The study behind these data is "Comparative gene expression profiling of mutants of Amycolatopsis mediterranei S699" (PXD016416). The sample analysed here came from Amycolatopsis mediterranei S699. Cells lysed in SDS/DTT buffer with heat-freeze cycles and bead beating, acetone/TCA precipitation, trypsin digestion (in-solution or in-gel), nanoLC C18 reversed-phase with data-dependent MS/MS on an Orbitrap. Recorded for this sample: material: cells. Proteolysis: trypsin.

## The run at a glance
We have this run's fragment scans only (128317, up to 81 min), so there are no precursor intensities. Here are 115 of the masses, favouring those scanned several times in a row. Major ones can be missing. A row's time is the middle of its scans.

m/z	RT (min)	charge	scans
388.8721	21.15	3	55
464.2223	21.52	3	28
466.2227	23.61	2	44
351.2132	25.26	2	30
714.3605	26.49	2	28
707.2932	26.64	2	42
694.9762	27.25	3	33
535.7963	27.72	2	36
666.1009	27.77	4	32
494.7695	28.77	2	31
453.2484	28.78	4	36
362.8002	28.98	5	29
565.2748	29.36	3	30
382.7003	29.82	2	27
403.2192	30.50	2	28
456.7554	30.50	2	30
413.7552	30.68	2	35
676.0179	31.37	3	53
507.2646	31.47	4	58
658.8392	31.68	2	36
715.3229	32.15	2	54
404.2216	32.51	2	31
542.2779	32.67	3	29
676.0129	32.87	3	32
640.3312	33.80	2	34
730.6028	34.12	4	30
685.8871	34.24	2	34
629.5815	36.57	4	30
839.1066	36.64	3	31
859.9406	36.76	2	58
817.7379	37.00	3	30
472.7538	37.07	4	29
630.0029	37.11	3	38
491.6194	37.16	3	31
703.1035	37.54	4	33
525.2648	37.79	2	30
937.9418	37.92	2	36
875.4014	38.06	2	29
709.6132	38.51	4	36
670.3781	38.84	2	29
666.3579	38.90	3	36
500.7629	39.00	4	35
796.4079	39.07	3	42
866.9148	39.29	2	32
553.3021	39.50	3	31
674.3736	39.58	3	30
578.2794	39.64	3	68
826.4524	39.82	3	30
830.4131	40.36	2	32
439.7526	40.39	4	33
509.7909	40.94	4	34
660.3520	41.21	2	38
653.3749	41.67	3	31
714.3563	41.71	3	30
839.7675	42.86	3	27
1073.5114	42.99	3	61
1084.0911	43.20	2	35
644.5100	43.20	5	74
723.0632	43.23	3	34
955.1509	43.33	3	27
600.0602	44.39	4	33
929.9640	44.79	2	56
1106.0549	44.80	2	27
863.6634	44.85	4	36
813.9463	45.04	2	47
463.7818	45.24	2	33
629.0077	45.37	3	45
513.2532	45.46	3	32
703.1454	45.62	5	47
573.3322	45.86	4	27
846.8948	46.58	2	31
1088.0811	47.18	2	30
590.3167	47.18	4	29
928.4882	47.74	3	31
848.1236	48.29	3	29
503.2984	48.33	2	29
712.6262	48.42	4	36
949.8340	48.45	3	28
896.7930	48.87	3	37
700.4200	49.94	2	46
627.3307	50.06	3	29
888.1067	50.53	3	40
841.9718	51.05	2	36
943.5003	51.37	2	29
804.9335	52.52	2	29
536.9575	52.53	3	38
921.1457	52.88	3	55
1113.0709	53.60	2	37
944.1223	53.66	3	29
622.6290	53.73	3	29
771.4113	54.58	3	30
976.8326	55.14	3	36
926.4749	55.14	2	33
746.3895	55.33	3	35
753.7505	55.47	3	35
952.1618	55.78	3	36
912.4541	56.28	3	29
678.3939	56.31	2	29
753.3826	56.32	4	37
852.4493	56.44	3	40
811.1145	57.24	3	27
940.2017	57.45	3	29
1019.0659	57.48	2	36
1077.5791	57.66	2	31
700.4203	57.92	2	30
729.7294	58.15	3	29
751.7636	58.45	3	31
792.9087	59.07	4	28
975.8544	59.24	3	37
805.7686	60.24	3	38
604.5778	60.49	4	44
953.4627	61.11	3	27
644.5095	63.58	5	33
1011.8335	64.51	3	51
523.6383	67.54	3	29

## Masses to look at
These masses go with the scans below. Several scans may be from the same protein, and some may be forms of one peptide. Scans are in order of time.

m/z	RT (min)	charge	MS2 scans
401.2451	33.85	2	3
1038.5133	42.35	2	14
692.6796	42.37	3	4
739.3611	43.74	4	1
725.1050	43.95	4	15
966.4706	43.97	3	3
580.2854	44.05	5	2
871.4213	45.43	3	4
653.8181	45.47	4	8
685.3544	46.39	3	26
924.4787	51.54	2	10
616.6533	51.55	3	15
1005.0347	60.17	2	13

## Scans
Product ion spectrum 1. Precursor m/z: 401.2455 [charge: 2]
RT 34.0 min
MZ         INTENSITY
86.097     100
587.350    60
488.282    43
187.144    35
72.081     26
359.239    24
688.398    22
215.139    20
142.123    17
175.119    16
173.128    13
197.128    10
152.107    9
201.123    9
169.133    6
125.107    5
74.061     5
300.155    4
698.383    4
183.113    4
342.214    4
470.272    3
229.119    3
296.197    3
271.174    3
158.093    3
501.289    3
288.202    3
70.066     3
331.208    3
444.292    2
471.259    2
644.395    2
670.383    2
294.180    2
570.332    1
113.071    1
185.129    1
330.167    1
Shortlist:
#1 LTVEALR: high
Protein: CRP/FNR family transcriptional regulator (RAM_07715, A0A9R0U704)
Marked peaks: imm V (72.081); imm T (74.061); imm L/I (86.097); y1-NH3 (158.093); internal TV-CO (173.128); y1 (175.119); internal TV-H2O (183.113); internal AL (185.129); a2 (187.144); b2-H2O (197.128); internal TV (201.123); b2 (215.139); internal VE (229.119); y2-NH3 (271.174); y2 (288.202); y5++ (294.180); b3-H2O (296.197); internal VEA (300.155); internal TVE (330.167); y3-NH3 (342.214); y3 (359.239); y4-H2O (470.272); y4-NH3 (471.259); y4 (488.282); y5 (587.350); y6-H2O (670.383); y6 (688.398)

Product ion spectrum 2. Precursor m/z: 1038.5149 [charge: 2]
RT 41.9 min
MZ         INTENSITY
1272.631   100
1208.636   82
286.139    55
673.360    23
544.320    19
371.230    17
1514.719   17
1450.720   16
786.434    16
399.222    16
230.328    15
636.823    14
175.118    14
Shortlist:
#1 VADLYNQPM(+15.99)NQIEQQLR: high
Protein: CRP/FNR family transcriptional regulator (RAM_07715, A0A9R0U704)
Marked peaks: y1 (175.118); b3 (286.139); a4 (371.230); b4 (399.222); y4 (544.320); y10++ (636.823); y5 (673.360); y6 (786.434); y10-CH4SO (1208.636); y10 (1272.631); y12 (1514.719)

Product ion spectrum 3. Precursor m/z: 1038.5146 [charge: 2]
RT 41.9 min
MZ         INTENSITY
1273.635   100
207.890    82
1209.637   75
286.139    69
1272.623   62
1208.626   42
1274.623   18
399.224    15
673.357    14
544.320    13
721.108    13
The same precursor as scan 2 and at about the same time. Recurring here: scan 2's b3, b4, y4, y5 and y10.
Shortlist:
#1 VADLYNQPM(+15.99)NQIEQQLR: fairly high
Protein: CRP/FNR family transcriptional regulator (RAM_07715, A0A9R0U704)
Marked peaks: b3 (286.139); b4 (399.224); y4 (544.320); y5 (673.357); y10 (1272.623)

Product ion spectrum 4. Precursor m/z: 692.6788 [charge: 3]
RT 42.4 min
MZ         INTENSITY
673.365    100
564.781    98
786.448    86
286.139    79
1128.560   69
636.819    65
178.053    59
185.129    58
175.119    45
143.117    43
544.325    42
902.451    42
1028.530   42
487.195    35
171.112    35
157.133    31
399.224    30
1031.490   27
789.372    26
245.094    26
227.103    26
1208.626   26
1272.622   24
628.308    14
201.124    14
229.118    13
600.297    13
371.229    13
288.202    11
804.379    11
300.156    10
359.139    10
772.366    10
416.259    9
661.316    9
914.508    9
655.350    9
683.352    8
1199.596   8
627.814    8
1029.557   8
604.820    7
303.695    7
The same neutral mass as scan 3, in a different charge state and at about the same time. The peaks in common include scan 3's b3, b4, y4, y5 and y10.
Shortlist:
#1 VADLYNQPM(+15.99)NQIEQQLR: high
Protein: CRP/FNR family transcriptional regulator (RAM_07715, A0A9R0U704)
Marked peaks: a2 (143.117); b2 (171.112); y1 (175.119); internal DL-CO (201.124); internal DL (229.118); internal PM(+15.99) (245.094); b3 (286.139); y2 (288.202); internal ADL (300.156); internal PM(+15.99)N (359.139); a4 (371.229); b4 (399.224); y3 (416.259); internal NQPM(+15.99) (487.195); y4 (544.325); y10-CH4SO++ (604.820); y10-H2O++ (627.814); y10-NH3++ (628.308); y10++ (636.819); y5-H2O (655.350); y5 (673.365); y6 (786.448); b7 (804.379); y7 (914.508); y8 (1028.530); y10 (1272.622)

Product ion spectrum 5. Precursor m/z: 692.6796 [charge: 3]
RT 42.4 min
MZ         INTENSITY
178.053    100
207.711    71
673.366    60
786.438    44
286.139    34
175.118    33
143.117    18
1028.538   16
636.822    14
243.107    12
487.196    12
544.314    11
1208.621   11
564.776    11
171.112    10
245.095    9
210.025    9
The same neutral mass as scan 2, at another charge and at about the same time. Recurring here: that scan's b3, y1, y4, y5, y6 and y10++.
Shortlist:
#1 VADLYNQPM(+15.99)NQIEQQLR: high
Protein: CRP/FNR family transcriptional regulator (RAM_07715, A0A9R0U704)
Marked peaks: a2 (143.117); b2 (171.112); y1 (175.118); internal NQ (243.107); internal PM(+15.99) (245.095); b3 (286.139); internal NQPM(+15.99) (487.196); y4 (544.314); y10++ (636.822); y5 (673.366); y6 (786.438); y8 (1028.538)

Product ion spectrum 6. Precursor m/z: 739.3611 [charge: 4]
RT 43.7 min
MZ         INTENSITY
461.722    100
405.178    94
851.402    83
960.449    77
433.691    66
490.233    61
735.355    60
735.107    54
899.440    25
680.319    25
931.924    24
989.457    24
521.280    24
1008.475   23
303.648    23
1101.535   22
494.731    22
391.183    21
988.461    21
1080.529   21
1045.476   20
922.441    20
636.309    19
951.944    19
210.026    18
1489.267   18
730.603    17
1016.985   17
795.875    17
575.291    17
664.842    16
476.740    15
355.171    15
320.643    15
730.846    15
Shortlist:
#1 ERQEHELINNTD(+57.02)FGLLHNTDFAQR: very low
Protein: CRP/FNR family transcriptional regulator (RAM_07715, A0A9R0U704), if the peptide is right
Marked peaks: b6++ (405.178); b7++ (461.722); y8++ (494.731); y4 (521.280); b9++ (575.291); y5 (636.309); b5 (680.319); precursor-NH3++++ (735.107); precursor-NH3++++ isotope (735.355); y13++ (795.875); y7 (851.402); b7 (922.441); y16-NH3++ (951.944); y16++ (960.449); y8 (988.461); y8 isotope (989.457); y17-NH3++ (1008.475); y17++ (1016.985); y9 (1101.535)

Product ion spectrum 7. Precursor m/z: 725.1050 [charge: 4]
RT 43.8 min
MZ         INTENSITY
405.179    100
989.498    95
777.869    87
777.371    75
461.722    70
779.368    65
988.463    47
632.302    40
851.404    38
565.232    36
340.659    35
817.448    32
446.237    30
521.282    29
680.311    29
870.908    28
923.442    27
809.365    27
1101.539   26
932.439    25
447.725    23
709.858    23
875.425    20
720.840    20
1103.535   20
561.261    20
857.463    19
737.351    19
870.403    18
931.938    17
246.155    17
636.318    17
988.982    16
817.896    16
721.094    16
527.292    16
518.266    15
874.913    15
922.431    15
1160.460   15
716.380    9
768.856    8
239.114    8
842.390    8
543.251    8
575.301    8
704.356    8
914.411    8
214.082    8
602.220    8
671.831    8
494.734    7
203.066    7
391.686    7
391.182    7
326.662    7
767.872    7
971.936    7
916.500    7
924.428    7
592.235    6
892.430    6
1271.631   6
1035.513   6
Shortlist:
#1 ERQEHELINNTDFGLLHNTDFAQR: high
Protein: CRP/FNR family transcriptional regulator (RAM_07715, A0A9R0U704)
Marked peaks: b5++ (340.659); b6++ (405.179); b7++ (461.722); y8++ (494.734); b8++ (518.266); y4 (521.282); b4 (543.251); b10++ (632.302); y5 (636.318); b5 (680.311); y12++ (709.858); precursor-NH3++++ (720.840); precursor-NH3++++ isotope (721.094); y6 (737.351); b6 (809.365); y14++ (817.896); b14++ (842.390); y7 (851.404); y15++ (874.913); b7 (922.431); y23+++ (923.442); y16++ (931.938); y16++ isotope (932.439); y8 (988.463); b8 (1035.513); y9 (1101.539); y11 (1271.631)
Apparently also in the isolation window: GSSDSWPDTHNPLFADAEAR (3+, m/z 724.99): y2 (246.155); y4 (446.237); y5 (561.261); y7 (779.368); y9 (989.498)

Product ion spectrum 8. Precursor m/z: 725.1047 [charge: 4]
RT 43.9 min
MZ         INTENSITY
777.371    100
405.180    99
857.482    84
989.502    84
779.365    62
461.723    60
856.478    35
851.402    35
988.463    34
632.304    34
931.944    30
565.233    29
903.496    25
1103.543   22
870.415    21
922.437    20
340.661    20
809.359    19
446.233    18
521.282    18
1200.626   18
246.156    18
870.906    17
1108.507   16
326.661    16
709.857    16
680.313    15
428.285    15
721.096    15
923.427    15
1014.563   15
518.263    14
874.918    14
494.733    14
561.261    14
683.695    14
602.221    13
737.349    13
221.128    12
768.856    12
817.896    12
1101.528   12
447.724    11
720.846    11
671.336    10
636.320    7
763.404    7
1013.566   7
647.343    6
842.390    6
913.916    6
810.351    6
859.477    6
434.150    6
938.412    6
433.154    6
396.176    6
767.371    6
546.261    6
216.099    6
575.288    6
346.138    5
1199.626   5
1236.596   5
The same precursor as scan 7 and at about the same time. Shared peaks include that scan's y7, y8, y8++, y9, y12++, y14++, y15++ and y16++.
Shortlist:
#1 ERQEHELINNTDFGLLHNTDFAQR: high
Protein: CRP/FNR family transcriptional regulator (RAM_07715, A0A9R0U704)
Marked peaks: internal NT (216.099); b5++ (340.661); b6-H2O++ (396.176); b6++ (405.180); b7++ (461.723); y8++ (494.733); b8++ (518.263); y4 (521.282); b9++ (575.288); b10++ (632.304); y5 (636.320); b5 (680.313); y12++ (709.857); precursor-NH3++++ (720.846); precursor-NH3++++ isotope (721.096); y6 (737.349); y13++ (767.371); b6 (809.359); y14++ (817.896); b14++ (842.390); y7 (851.402); y15++ (874.918); b7 (922.437); y16-NH3++ (923.427); y16++ (931.944); y8 (988.463); y9 (1101.528)
Apparently also in the isolation window: GSSDSWPDTHNPLFADAEAR (3+, m/z 724.99): y2 (246.156); b5 (434.150); y4 (446.233); y5 (561.261); y7 (779.365); y9 (989.502); y10 (1103.543)

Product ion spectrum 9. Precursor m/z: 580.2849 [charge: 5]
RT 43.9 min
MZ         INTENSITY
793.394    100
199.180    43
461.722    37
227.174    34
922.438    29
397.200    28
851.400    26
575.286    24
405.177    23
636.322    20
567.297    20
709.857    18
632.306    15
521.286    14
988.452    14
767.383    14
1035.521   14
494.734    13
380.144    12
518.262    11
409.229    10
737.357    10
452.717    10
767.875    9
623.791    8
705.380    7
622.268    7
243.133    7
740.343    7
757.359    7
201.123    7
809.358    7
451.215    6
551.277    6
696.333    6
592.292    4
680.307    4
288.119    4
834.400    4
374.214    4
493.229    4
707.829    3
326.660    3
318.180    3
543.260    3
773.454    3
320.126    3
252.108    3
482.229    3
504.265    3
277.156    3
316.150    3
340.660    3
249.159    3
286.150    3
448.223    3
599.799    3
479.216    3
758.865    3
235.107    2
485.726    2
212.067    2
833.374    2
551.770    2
The same neutral mass as scan 8, at another charge and at about the same time. The peaks in common include scan 8's b10++, y4, y6, y7, y8, y8++, y12++ and y13++.
Shortlist:
#1 ERQEHELINNTDFGLLHNTDFAQR: high
Protein: CRP/FNR family transcriptional regulator (RAM_07715, A0A9R0U704)
Marked peaks: internal EL (243.133); internal HN (252.108); b2 (286.150); internal FGL (318.180); internal DFG (320.126); b5++ (340.660); y3 (374.214); b6++ (405.177); b7-H2O++ (452.717); b7++ (461.722); y8-H2O++ (485.726); y8++ (494.734); y4-NH3 (504.265); b8++ (518.262); y4 (521.286); b4 (543.260); y9++ (551.277); b9++ (575.286); b10-NH3++ (623.791); b10++ (632.306); b5 (680.307); y12++ (709.857); y6 (737.357); b12++ (740.343); y13-NH3++ (758.865); y13++ (767.383); b6 (809.358); y7 (851.400); b7 (922.438); y8 (988.452); b8 (1035.521)
Apparently also in the isolation window: LLVTDYLEPESAPHR (3+, m/z 580.64): b2 (227.174); y3 (409.229); y5 (567.297); b6 (705.380); y7 (793.394)

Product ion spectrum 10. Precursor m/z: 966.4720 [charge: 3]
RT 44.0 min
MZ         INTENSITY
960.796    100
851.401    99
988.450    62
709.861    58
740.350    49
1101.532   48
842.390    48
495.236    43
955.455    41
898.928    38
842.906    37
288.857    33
The same neutral mass as scan 7, at another charge and at about the same time. Recurring here: scan 7's b14++, y7, y8, y9 and y12++.
Shortlist:
#1 ERQEHELINNTDFGLLHNTDFAQR: low
Protein: CRP/FNR family transcriptional regulator (RAM_07715, A0A9R0U704), if the peptide is right
Marked peaks: y12++ (709.861); b12++ (740.350); b14++ (842.390); y7 (851.401); b15++ (898.928); b16++ (955.455); precursor-NH3+++ (960.796); y8 (988.450); y9 (1101.532)

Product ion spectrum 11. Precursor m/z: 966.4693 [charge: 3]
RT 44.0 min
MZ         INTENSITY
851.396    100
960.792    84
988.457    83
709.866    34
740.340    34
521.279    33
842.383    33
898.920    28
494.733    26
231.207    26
The same neutral mass as scan 9, at another charge and at about the same time. Recurring here: that scan's b12++, y4, y7, y8, y8++ and y12++.
Shortlist:
#1 ERQEHELINNTDFGLLHNTDFAQR: fairly high
Protein: CRP/FNR family transcriptional regulator (RAM_07715, A0A9R0U704)
Marked peaks: y8++ (494.733); y4 (521.279); y12++ (709.866); b12++ (740.340); b14++ (842.383); y7 (851.396); b15++ (898.920); precursor-NH3+++ (960.792); y8 (988.457)

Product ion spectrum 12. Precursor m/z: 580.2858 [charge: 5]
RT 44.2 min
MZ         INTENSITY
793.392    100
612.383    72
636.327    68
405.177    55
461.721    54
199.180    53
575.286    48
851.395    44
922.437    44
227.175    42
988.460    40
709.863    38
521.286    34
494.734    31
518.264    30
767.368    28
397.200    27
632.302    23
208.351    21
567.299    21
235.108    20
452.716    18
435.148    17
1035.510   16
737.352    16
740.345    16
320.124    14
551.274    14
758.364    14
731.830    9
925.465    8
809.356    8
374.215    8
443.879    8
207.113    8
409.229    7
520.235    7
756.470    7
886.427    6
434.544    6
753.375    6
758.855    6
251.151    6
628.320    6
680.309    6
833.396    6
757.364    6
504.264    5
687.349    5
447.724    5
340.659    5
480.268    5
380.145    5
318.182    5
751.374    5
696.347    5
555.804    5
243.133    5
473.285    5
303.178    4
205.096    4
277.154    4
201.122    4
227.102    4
The same neutral mass as scan 7, in a different charge state and at about the same time. The peaks in common include that scan's b8++, b10++, y4, y6, y7, y8, y8++ and y12++.
Shortlist:
#1 ERQEHELINNTDFGLLHNTDFAQR: high
Protein: CRP/FNR family transcriptional regulator (RAM_07715, A0A9R0U704)
Marked peaks: internal FG (205.096); internal EL (243.133); internal LH (251.151); y2 (303.178); internal FGL (318.182); internal DFG (320.124); b5++ (340.659); y3 (374.215); b6++ (405.177); b7-H2O++ (452.716); b7++ (461.721); y8++ (494.734); b8++ (518.264); y4 (521.286); y9++ (551.274); b9++ (575.286); b10++ (632.302); y11++ (636.327); b5 (680.309); y12++ (709.863); b12-NH3++ (731.830); y6 (737.352); b12++ (740.345); y13-H2O++ (758.364); y13-NH3++ (758.855); y13++ (767.368); b6 (809.356); y7-H2O (833.396); y7 (851.395); b7 (922.437); y8 (988.460); b8 (1035.510)
Apparently also in the isolation window: LLVTDYLEPESAPHR (3+, m/z 580.64): b2 (227.175); y3 (409.229); y4 (480.268); y5 (567.299); y6 (696.347); y7 (793.392)

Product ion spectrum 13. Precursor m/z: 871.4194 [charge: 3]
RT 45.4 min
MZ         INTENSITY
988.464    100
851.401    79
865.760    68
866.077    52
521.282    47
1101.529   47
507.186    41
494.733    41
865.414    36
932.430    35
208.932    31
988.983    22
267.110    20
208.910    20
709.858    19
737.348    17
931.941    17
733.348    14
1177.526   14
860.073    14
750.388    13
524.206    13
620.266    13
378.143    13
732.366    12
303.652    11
Relative to scan 11, the neutral mass is about 285.15 Da lighter. Shared peaks include scan 11's y4, y7, y8, y8++ and y12++.
Shortlist:
#1 QEHELINNTDFGLLHNTDFAQR: fairly high
Protein: CRP/FNR family transcriptional regulator (RAM_07715, A0A9R0U704)
Marked peaks: internal EH (267.110); b3-NH3 (378.143); y8++ (494.733); b4-NH3 (507.186); y4 (521.282); b4 (524.206); b5-NH3 (620.266); y12++ (709.858); b6-H2O (732.366); b6-NH3 (733.348); y6 (737.348); b6 (750.388); y7 (851.401); precursor-H2O+++ (865.414); precursor-NH3+++ (865.760); y16++ (931.941); y8 (988.464); b17++ (988.983); y9 (1101.529); b10-NH3 (1177.526)

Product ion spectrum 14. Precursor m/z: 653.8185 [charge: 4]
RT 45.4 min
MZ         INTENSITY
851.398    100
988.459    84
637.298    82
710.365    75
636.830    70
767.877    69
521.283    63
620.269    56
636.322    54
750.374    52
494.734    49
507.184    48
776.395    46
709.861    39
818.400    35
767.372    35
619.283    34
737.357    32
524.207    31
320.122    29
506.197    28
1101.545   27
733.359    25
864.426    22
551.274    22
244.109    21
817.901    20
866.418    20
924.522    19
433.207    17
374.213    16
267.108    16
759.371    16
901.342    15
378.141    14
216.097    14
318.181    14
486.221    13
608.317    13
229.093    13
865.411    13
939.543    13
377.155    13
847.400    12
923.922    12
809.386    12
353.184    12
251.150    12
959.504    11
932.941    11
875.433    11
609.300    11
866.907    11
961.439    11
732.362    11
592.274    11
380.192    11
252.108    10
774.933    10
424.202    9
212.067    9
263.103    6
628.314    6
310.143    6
Same neutral mass as scan 13, at another charge and at about the same time. Shared peaks include scan 13's b6, y4, y6, y7, y8, y8++, y9 and y12++.
Shortlist:
#1 QEHELINNTDFGLLHNTDFAQR: high
Protein: CRP/FNR family transcriptional regulator (RAM_07715, A0A9R0U704)
Marked peaks: internal NT (216.097); internal NN (229.093); internal LH (251.150); internal HN (252.108); internal DF (263.103); internal EH (267.108); b5-H2O++ (310.143); internal FGL (318.181); internal DFG (320.122); y3 (374.213); b3-H2O (377.155); b3-NH3 (378.141); internal HEL (380.192); b7-NH3++ (424.202); internal DFGL (433.207); y8-NH3++ (486.221); y8++ (494.734); b4-H2O (506.197); b4-NH3 (507.184); y4 (521.283); b4 (524.207); y9++ (551.274); a5 (609.300); b5-H2O (619.283); b5-NH3 (620.269); b5 (637.298); y12++ (709.861); b6-H2O (732.362); b6-NH3 (733.359); y6 (737.357); b6 (750.374); y13++ (767.372); y14-NH3++ (809.386); y14++ (817.901); y14++ isotope (818.400); b7-NH3 (847.400); y7 (851.398); b7 (864.426); y15-NH3++ (866.418); b8-NH3 (961.439); y8 (988.459); y9 (1101.545)

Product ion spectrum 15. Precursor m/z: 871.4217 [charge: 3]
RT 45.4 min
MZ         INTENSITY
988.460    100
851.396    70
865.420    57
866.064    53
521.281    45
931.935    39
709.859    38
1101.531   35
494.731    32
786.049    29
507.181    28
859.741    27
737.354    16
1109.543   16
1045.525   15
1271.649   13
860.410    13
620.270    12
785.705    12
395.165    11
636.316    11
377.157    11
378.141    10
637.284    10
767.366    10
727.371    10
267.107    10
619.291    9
The same neutral mass as scan 14, in a different charge state and at about the same time. Recurring here: scan 14's y4, y6, y7, y8, y8++, y9, y12++ and y13++.
Shortlist:
#1 QEHELINNTDFGLLHNTDFAQR: high
Protein: CRP/FNR family transcriptional regulator (RAM_07715, A0A9R0U704)
Marked peaks: internal EH (267.107); b3-H2O (377.157); b3-NH3 (378.141); b3 (395.165); y8++ (494.731); b4-NH3 (507.181); y4 (521.281); b5-H2O (619.291); b5-NH3 (620.270); y5 (636.316); b5 (637.284); y12++ (709.859); y6 (737.354); y13++ (767.366); y7 (851.396); precursor-H2O+++ (865.420); y16++ (931.935); y8 (988.460); y9 (1101.531); y19++ (1109.543); y11 (1271.649)

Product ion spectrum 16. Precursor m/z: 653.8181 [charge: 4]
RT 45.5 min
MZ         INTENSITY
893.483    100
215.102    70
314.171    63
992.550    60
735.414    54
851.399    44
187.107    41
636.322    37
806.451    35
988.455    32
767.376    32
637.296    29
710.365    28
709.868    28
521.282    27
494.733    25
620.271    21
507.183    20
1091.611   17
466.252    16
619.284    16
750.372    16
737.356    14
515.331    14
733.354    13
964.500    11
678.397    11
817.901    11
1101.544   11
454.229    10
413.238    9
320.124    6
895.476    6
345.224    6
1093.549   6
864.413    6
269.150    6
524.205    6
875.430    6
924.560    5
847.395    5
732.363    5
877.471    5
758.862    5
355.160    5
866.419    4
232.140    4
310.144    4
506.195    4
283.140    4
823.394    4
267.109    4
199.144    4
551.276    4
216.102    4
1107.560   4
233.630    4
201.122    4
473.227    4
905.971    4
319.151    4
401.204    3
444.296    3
Same neutral mass as scan 15, at another charge and at about the same time. The peaks in common include scan 15's y4, y6, y7, y8, y8++, y9, y12++ and y13++.
Shortlist:
#1 QEHELINNTDFGLLHNTDFAQR: high
Protein: CRP/FNR family transcriptional regulator (RAM_07715, A0A9R0U704)
Marked peaks: b5-H2O++ (310.144); b5++ (319.151); internal DFG (320.124); y8++ (494.733); b4-H2O (506.195); b4-NH3 (507.183); y4 (521.282); b4 (524.205); y9++ (551.276); b5-H2O (619.284); b5-NH3 (620.271); b5 (637.296); y12++ (709.868); y12++ isotope (710.365); b6-H2O (732.363); b6-NH3 (733.354); y6 (737.356); b6 (750.372); y13-NH3++ (758.862); y13++ (767.376); y14++ (817.901); b7-NH3 (847.395); y7 (851.399); b7 (864.413); y8 (988.455); y9 (1101.544)
Apparently also in the isolation window: DVVVSAGYAVLGR (2+, m/z 653.36): b2 (215.102); y2 (232.140); b3 (314.171); y3 (345.224); b4 (413.238); y4 (444.296); y5 (515.331); y6 (678.397); y7 (735.414); y8 (806.451); y9 (893.483); y10 (992.550)

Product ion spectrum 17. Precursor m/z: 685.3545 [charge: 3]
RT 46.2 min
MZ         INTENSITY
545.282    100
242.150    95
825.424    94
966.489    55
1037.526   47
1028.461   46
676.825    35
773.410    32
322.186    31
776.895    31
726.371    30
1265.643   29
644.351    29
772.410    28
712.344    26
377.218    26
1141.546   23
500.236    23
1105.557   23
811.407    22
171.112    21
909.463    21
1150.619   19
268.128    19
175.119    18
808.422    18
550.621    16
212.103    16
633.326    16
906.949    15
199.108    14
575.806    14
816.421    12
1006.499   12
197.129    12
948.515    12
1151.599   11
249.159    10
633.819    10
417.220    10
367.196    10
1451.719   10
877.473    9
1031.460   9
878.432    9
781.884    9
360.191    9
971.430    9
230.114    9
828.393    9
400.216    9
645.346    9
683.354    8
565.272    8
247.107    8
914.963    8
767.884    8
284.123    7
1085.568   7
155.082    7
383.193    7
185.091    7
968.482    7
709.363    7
Shortlist:
#1 AGLYPTSVDLAGHQVPSWR: high
Protein: CRP/FNR family transcriptional regulator (RAM_07715, A0A9R0U704)
Marked peaks: internal GL (171.112); y1 (175.119); internal PS (185.091); internal VP (197.129); internal PT (199.108); b3 (242.150); internal PTSVD (500.236); y4 (545.282); y10++ (575.806); y11++ (633.326); y5 (644.351); y13++ (726.371); y14-H2O++ (767.884); y6 (772.410); y14++ (776.895); y15-H2O++ (816.421); y15++ (825.424); y16++ (906.949); y7 (909.463); y8 (966.489); y9 (1037.526); y10 (1150.619); y11 (1265.643); y13 (1451.719)

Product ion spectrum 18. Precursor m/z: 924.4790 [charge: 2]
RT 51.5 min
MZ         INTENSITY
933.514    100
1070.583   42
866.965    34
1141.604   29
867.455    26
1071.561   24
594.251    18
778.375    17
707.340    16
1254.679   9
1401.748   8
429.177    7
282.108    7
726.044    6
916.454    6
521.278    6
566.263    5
Shortlist:
#1 DPSFFLAHPTTIAAFGR: fairly high
Protein: CRP/FNR family transcriptional regulator (RAM_07715, A0A9R0U704)
Marked peaks: b3-H2O (282.108); b4-H2O (429.177); y5 (521.278); b5 (594.251); b6 (707.340); b7 (778.375); y16++ (866.965); y9 (933.514); y10 (1070.583); y11 (1141.604); y12 (1254.679); y13 (1401.748)

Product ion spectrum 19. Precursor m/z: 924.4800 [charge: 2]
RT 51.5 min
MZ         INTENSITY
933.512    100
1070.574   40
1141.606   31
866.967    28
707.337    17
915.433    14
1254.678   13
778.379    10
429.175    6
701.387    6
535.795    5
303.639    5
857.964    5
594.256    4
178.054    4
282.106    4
Same precursor as scan 18 and at about the same time. Shared peaks include that scan's b5, b6, b7, y9, y10, y11, y12 and y16++.
Shortlist:
#1 DPSFFLAHPTTIAAFGR: fairly high
Protein: CRP/FNR family transcriptional regulator (RAM_07715, A0A9R0U704)
Marked peaks: b3-H2O (282.106); b4-H2O (429.175); y10++ (535.795); b5 (594.256); y13++ (701.387); b6 (707.337); b7 (778.379); y16-H2O++ (857.964); y16++ (866.967); b8 (915.433); y9 (933.512); y10 (1070.574); y11 (1141.606); y12 (1254.678)

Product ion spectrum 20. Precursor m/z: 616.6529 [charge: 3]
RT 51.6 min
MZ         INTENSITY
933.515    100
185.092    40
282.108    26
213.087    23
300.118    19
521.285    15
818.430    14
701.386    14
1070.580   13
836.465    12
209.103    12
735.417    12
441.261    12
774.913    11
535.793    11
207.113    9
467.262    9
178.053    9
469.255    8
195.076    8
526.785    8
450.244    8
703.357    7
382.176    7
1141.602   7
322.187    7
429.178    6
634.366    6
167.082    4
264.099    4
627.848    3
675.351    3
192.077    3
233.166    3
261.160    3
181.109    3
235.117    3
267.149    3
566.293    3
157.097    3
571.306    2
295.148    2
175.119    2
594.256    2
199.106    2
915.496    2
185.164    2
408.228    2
Same neutral mass as scan 18, at another charge and at about the same time. Recurring here: scan 18's b5, y5, y9, y10 and y11.
Shortlist:
#1 DPSFFLAHPTTIAAFGR: high
Protein: CRP/FNR family transcriptional regulator (RAM_07715, A0A9R0U704)
Marked peaks: y1 (175.119); internal AH-CO (181.109); a2 (185.092); b2-H2O (195.076); internal PT (199.106); internal AH (209.103); b2 (213.087); internal FL-CO (233.166); internal HP (235.117); internal FL (261.160); b3-H2O (282.108); b3 (300.118); internal LAH (322.187); internal SFF (382.176); internal FFL (408.228); b4-H2O (429.178); y4 (450.244); y9++ (467.262); internal FLAH (469.255); y5 (521.285); y10-H2O++ (526.785); y10++ (535.793); y11++ (571.306); b5 (594.256); y12++ (627.848); y6 (634.366); y13++ (701.386); y7 (735.417); y14++ (774.913); y15++ (818.430); y8 (836.465); y9-H2O (915.496); y9 (933.515); y10 (1070.580); y11 (1141.602)

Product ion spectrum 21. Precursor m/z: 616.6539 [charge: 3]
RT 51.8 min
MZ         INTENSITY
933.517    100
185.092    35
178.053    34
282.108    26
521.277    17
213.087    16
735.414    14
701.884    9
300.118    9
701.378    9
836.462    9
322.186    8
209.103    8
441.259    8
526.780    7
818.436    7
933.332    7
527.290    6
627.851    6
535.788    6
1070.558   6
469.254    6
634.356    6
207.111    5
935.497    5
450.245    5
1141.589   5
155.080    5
The same precursor as scan 20 and at about the same time. Shared peaks include that scan's y7, y8, y9, y10, y10++, y12++, y13++ and y15++.
Shortlist:
#1 DPSFFLAHPTTIAAFGR: high
Protein: CRP/FNR family transcriptional regulator (RAM_07715, A0A9R0U704)
Marked peaks: a2 (185.092); internal AH (209.103); b2 (213.087); b3-H2O (282.108); b3 (300.118); internal LAH (322.186); y4 (450.245); internal FLAH (469.254); y5 (521.277); y10-H2O++ (526.780); y10++ (535.788); y12++ (627.851); y6 (634.356); y13++ (701.378); y13++ isotope (701.884); y7 (735.414); y15++ (818.436); y8 (836.462); y9 (933.517); y10 (1070.558)

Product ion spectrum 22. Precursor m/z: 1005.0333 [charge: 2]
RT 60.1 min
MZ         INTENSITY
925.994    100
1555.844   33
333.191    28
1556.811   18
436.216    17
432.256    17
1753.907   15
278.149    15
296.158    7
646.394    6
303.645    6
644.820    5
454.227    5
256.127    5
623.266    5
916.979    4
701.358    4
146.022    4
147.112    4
Shortlist:
#1 TGPPTPDDLDQLLTLVWK: fairly high
Protein: CRP/FNR family transcriptional regulator (RAM_07715, A0A9R0U704)
Marked peaks: y1 (147.112); b3 (256.127); internal PPT-H2O (278.149); internal PPT (296.158); y2 (333.191); y3 (432.256); b5-H2O (436.216); b5 (454.227); internal PPTPDD (623.266); y5 (646.394); y16-H2O++ (916.979); y16++ (925.994); y13 (1555.844); y15 (1753.907)

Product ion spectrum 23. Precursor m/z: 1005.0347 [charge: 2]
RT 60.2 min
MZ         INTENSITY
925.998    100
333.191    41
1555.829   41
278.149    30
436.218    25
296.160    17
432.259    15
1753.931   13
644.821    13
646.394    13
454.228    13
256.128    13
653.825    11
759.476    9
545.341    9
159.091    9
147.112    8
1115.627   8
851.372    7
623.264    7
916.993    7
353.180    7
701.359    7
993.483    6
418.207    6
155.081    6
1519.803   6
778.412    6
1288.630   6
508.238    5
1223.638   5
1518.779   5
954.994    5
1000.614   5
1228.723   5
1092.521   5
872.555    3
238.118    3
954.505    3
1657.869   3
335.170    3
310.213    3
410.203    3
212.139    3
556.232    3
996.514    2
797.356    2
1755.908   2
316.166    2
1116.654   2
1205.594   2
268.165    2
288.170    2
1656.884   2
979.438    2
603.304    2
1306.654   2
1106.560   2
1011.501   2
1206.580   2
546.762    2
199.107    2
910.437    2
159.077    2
The same precursor as scan 22 and at about the same time. Shared peaks include scan 22's b5, y1, y2, y3, y5, y13, y15 and y16++.
Shortlist:
#1 TGPPTPDDLDQLLTLVWK: high
Protein: CRP/FNR family transcriptional regulator (RAM_07715, A0A9R0U704)
Marked peaks: y1 (147.112); internal GP (155.081); b2 (159.077); imm W (159.091); internal PT (199.107); b3-H2O (238.118); b3 (256.128); internal PPT-H2O (278.149); internal PPT (296.160); y2-NH3 (316.166); y2 (333.191); b4-H2O (335.170); b4 (353.180); y3 (432.259); b5-H2O (436.218); b5 (454.228); internal PPTPD (508.238); y4 (545.341); internal PPTPDD (623.264); y5 (646.394); y6 (759.476); y13++ (778.412); y7 (872.555); y16-H2O++ (916.993); y16++ (925.998); y17++ (954.505); precursor-NH3++ (996.514); y8 (1000.614); y10 (1228.723); y13 (1555.829); y14 (1656.884); y15 (1753.931)

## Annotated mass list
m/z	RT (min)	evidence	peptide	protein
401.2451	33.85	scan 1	LTVEALR	CRP/FNR family transcriptional regulator (A0A9R0U704)
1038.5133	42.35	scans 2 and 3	VADLYNQPM(+15.99)NQIEQQLR	CRP/FNR family transcriptional regulator (A0A9R0U704)
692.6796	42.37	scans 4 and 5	VADLYNQPM(+15.99)NQIEQQLR	CRP/FNR family transcriptional regulator (A0A9R0U704)
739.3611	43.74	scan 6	ERQEHELINNTD(+57.02)FGLLHNTDFAQR (only a guess)	CRP/FNR family transcriptional regulator (A0A9R0U704), if the peptide is right
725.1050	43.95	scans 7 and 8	ERQEHELINNTDFGLLHNTDFAQR	CRP/FNR family transcriptional regulator (A0A9R0U704)
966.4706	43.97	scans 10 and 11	ERQEHELINNTDFGLLHNTDFAQR	CRP/FNR family transcriptional regulator (A0A9R0U704)
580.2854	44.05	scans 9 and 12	ERQEHELINNTDFGLLHNTDFAQR	CRP/FNR family transcriptional regulator (A0A9R0U704)
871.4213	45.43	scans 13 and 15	QEHELINNTDFGLLHNTDFAQR	CRP/FNR family transcriptional regulator (A0A9R0U704)
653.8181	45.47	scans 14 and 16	QEHELINNTDFGLLHNTDFAQR	CRP/FNR family transcriptional regulator (A0A9R0U704)
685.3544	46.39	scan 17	AGLYPTSVDLAGHQVPSWR	CRP/FNR family transcriptional regulator (A0A9R0U704)
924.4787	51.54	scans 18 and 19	DPSFFLAHPTTIAAFGR	CRP/FNR family transcriptional regulator (A0A9R0U704)
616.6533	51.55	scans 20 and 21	DPSFFLAHPTTIAAFGR	CRP/FNR family transcriptional regulator (A0A9R0U704)
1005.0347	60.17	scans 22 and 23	TGPPTPDDLDQLLTLVWK	CRP/FNR family transcriptional regulator (A0A9R0U704)

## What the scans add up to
- Scans 1, 2, 3, 4, 5, 7, 8, 9, 11, 12, 13, 14, 15, 16, 17, 18, 19, 20, 21, 22 and 23: 7 peptides of CRP/FNR family transcriptional regulator (RAM_07715, A0A9R0U704). These scans cover residues 288-335, 340-374 and 379-397 of its 489 residues. Scans 6 and 10 may belong here too.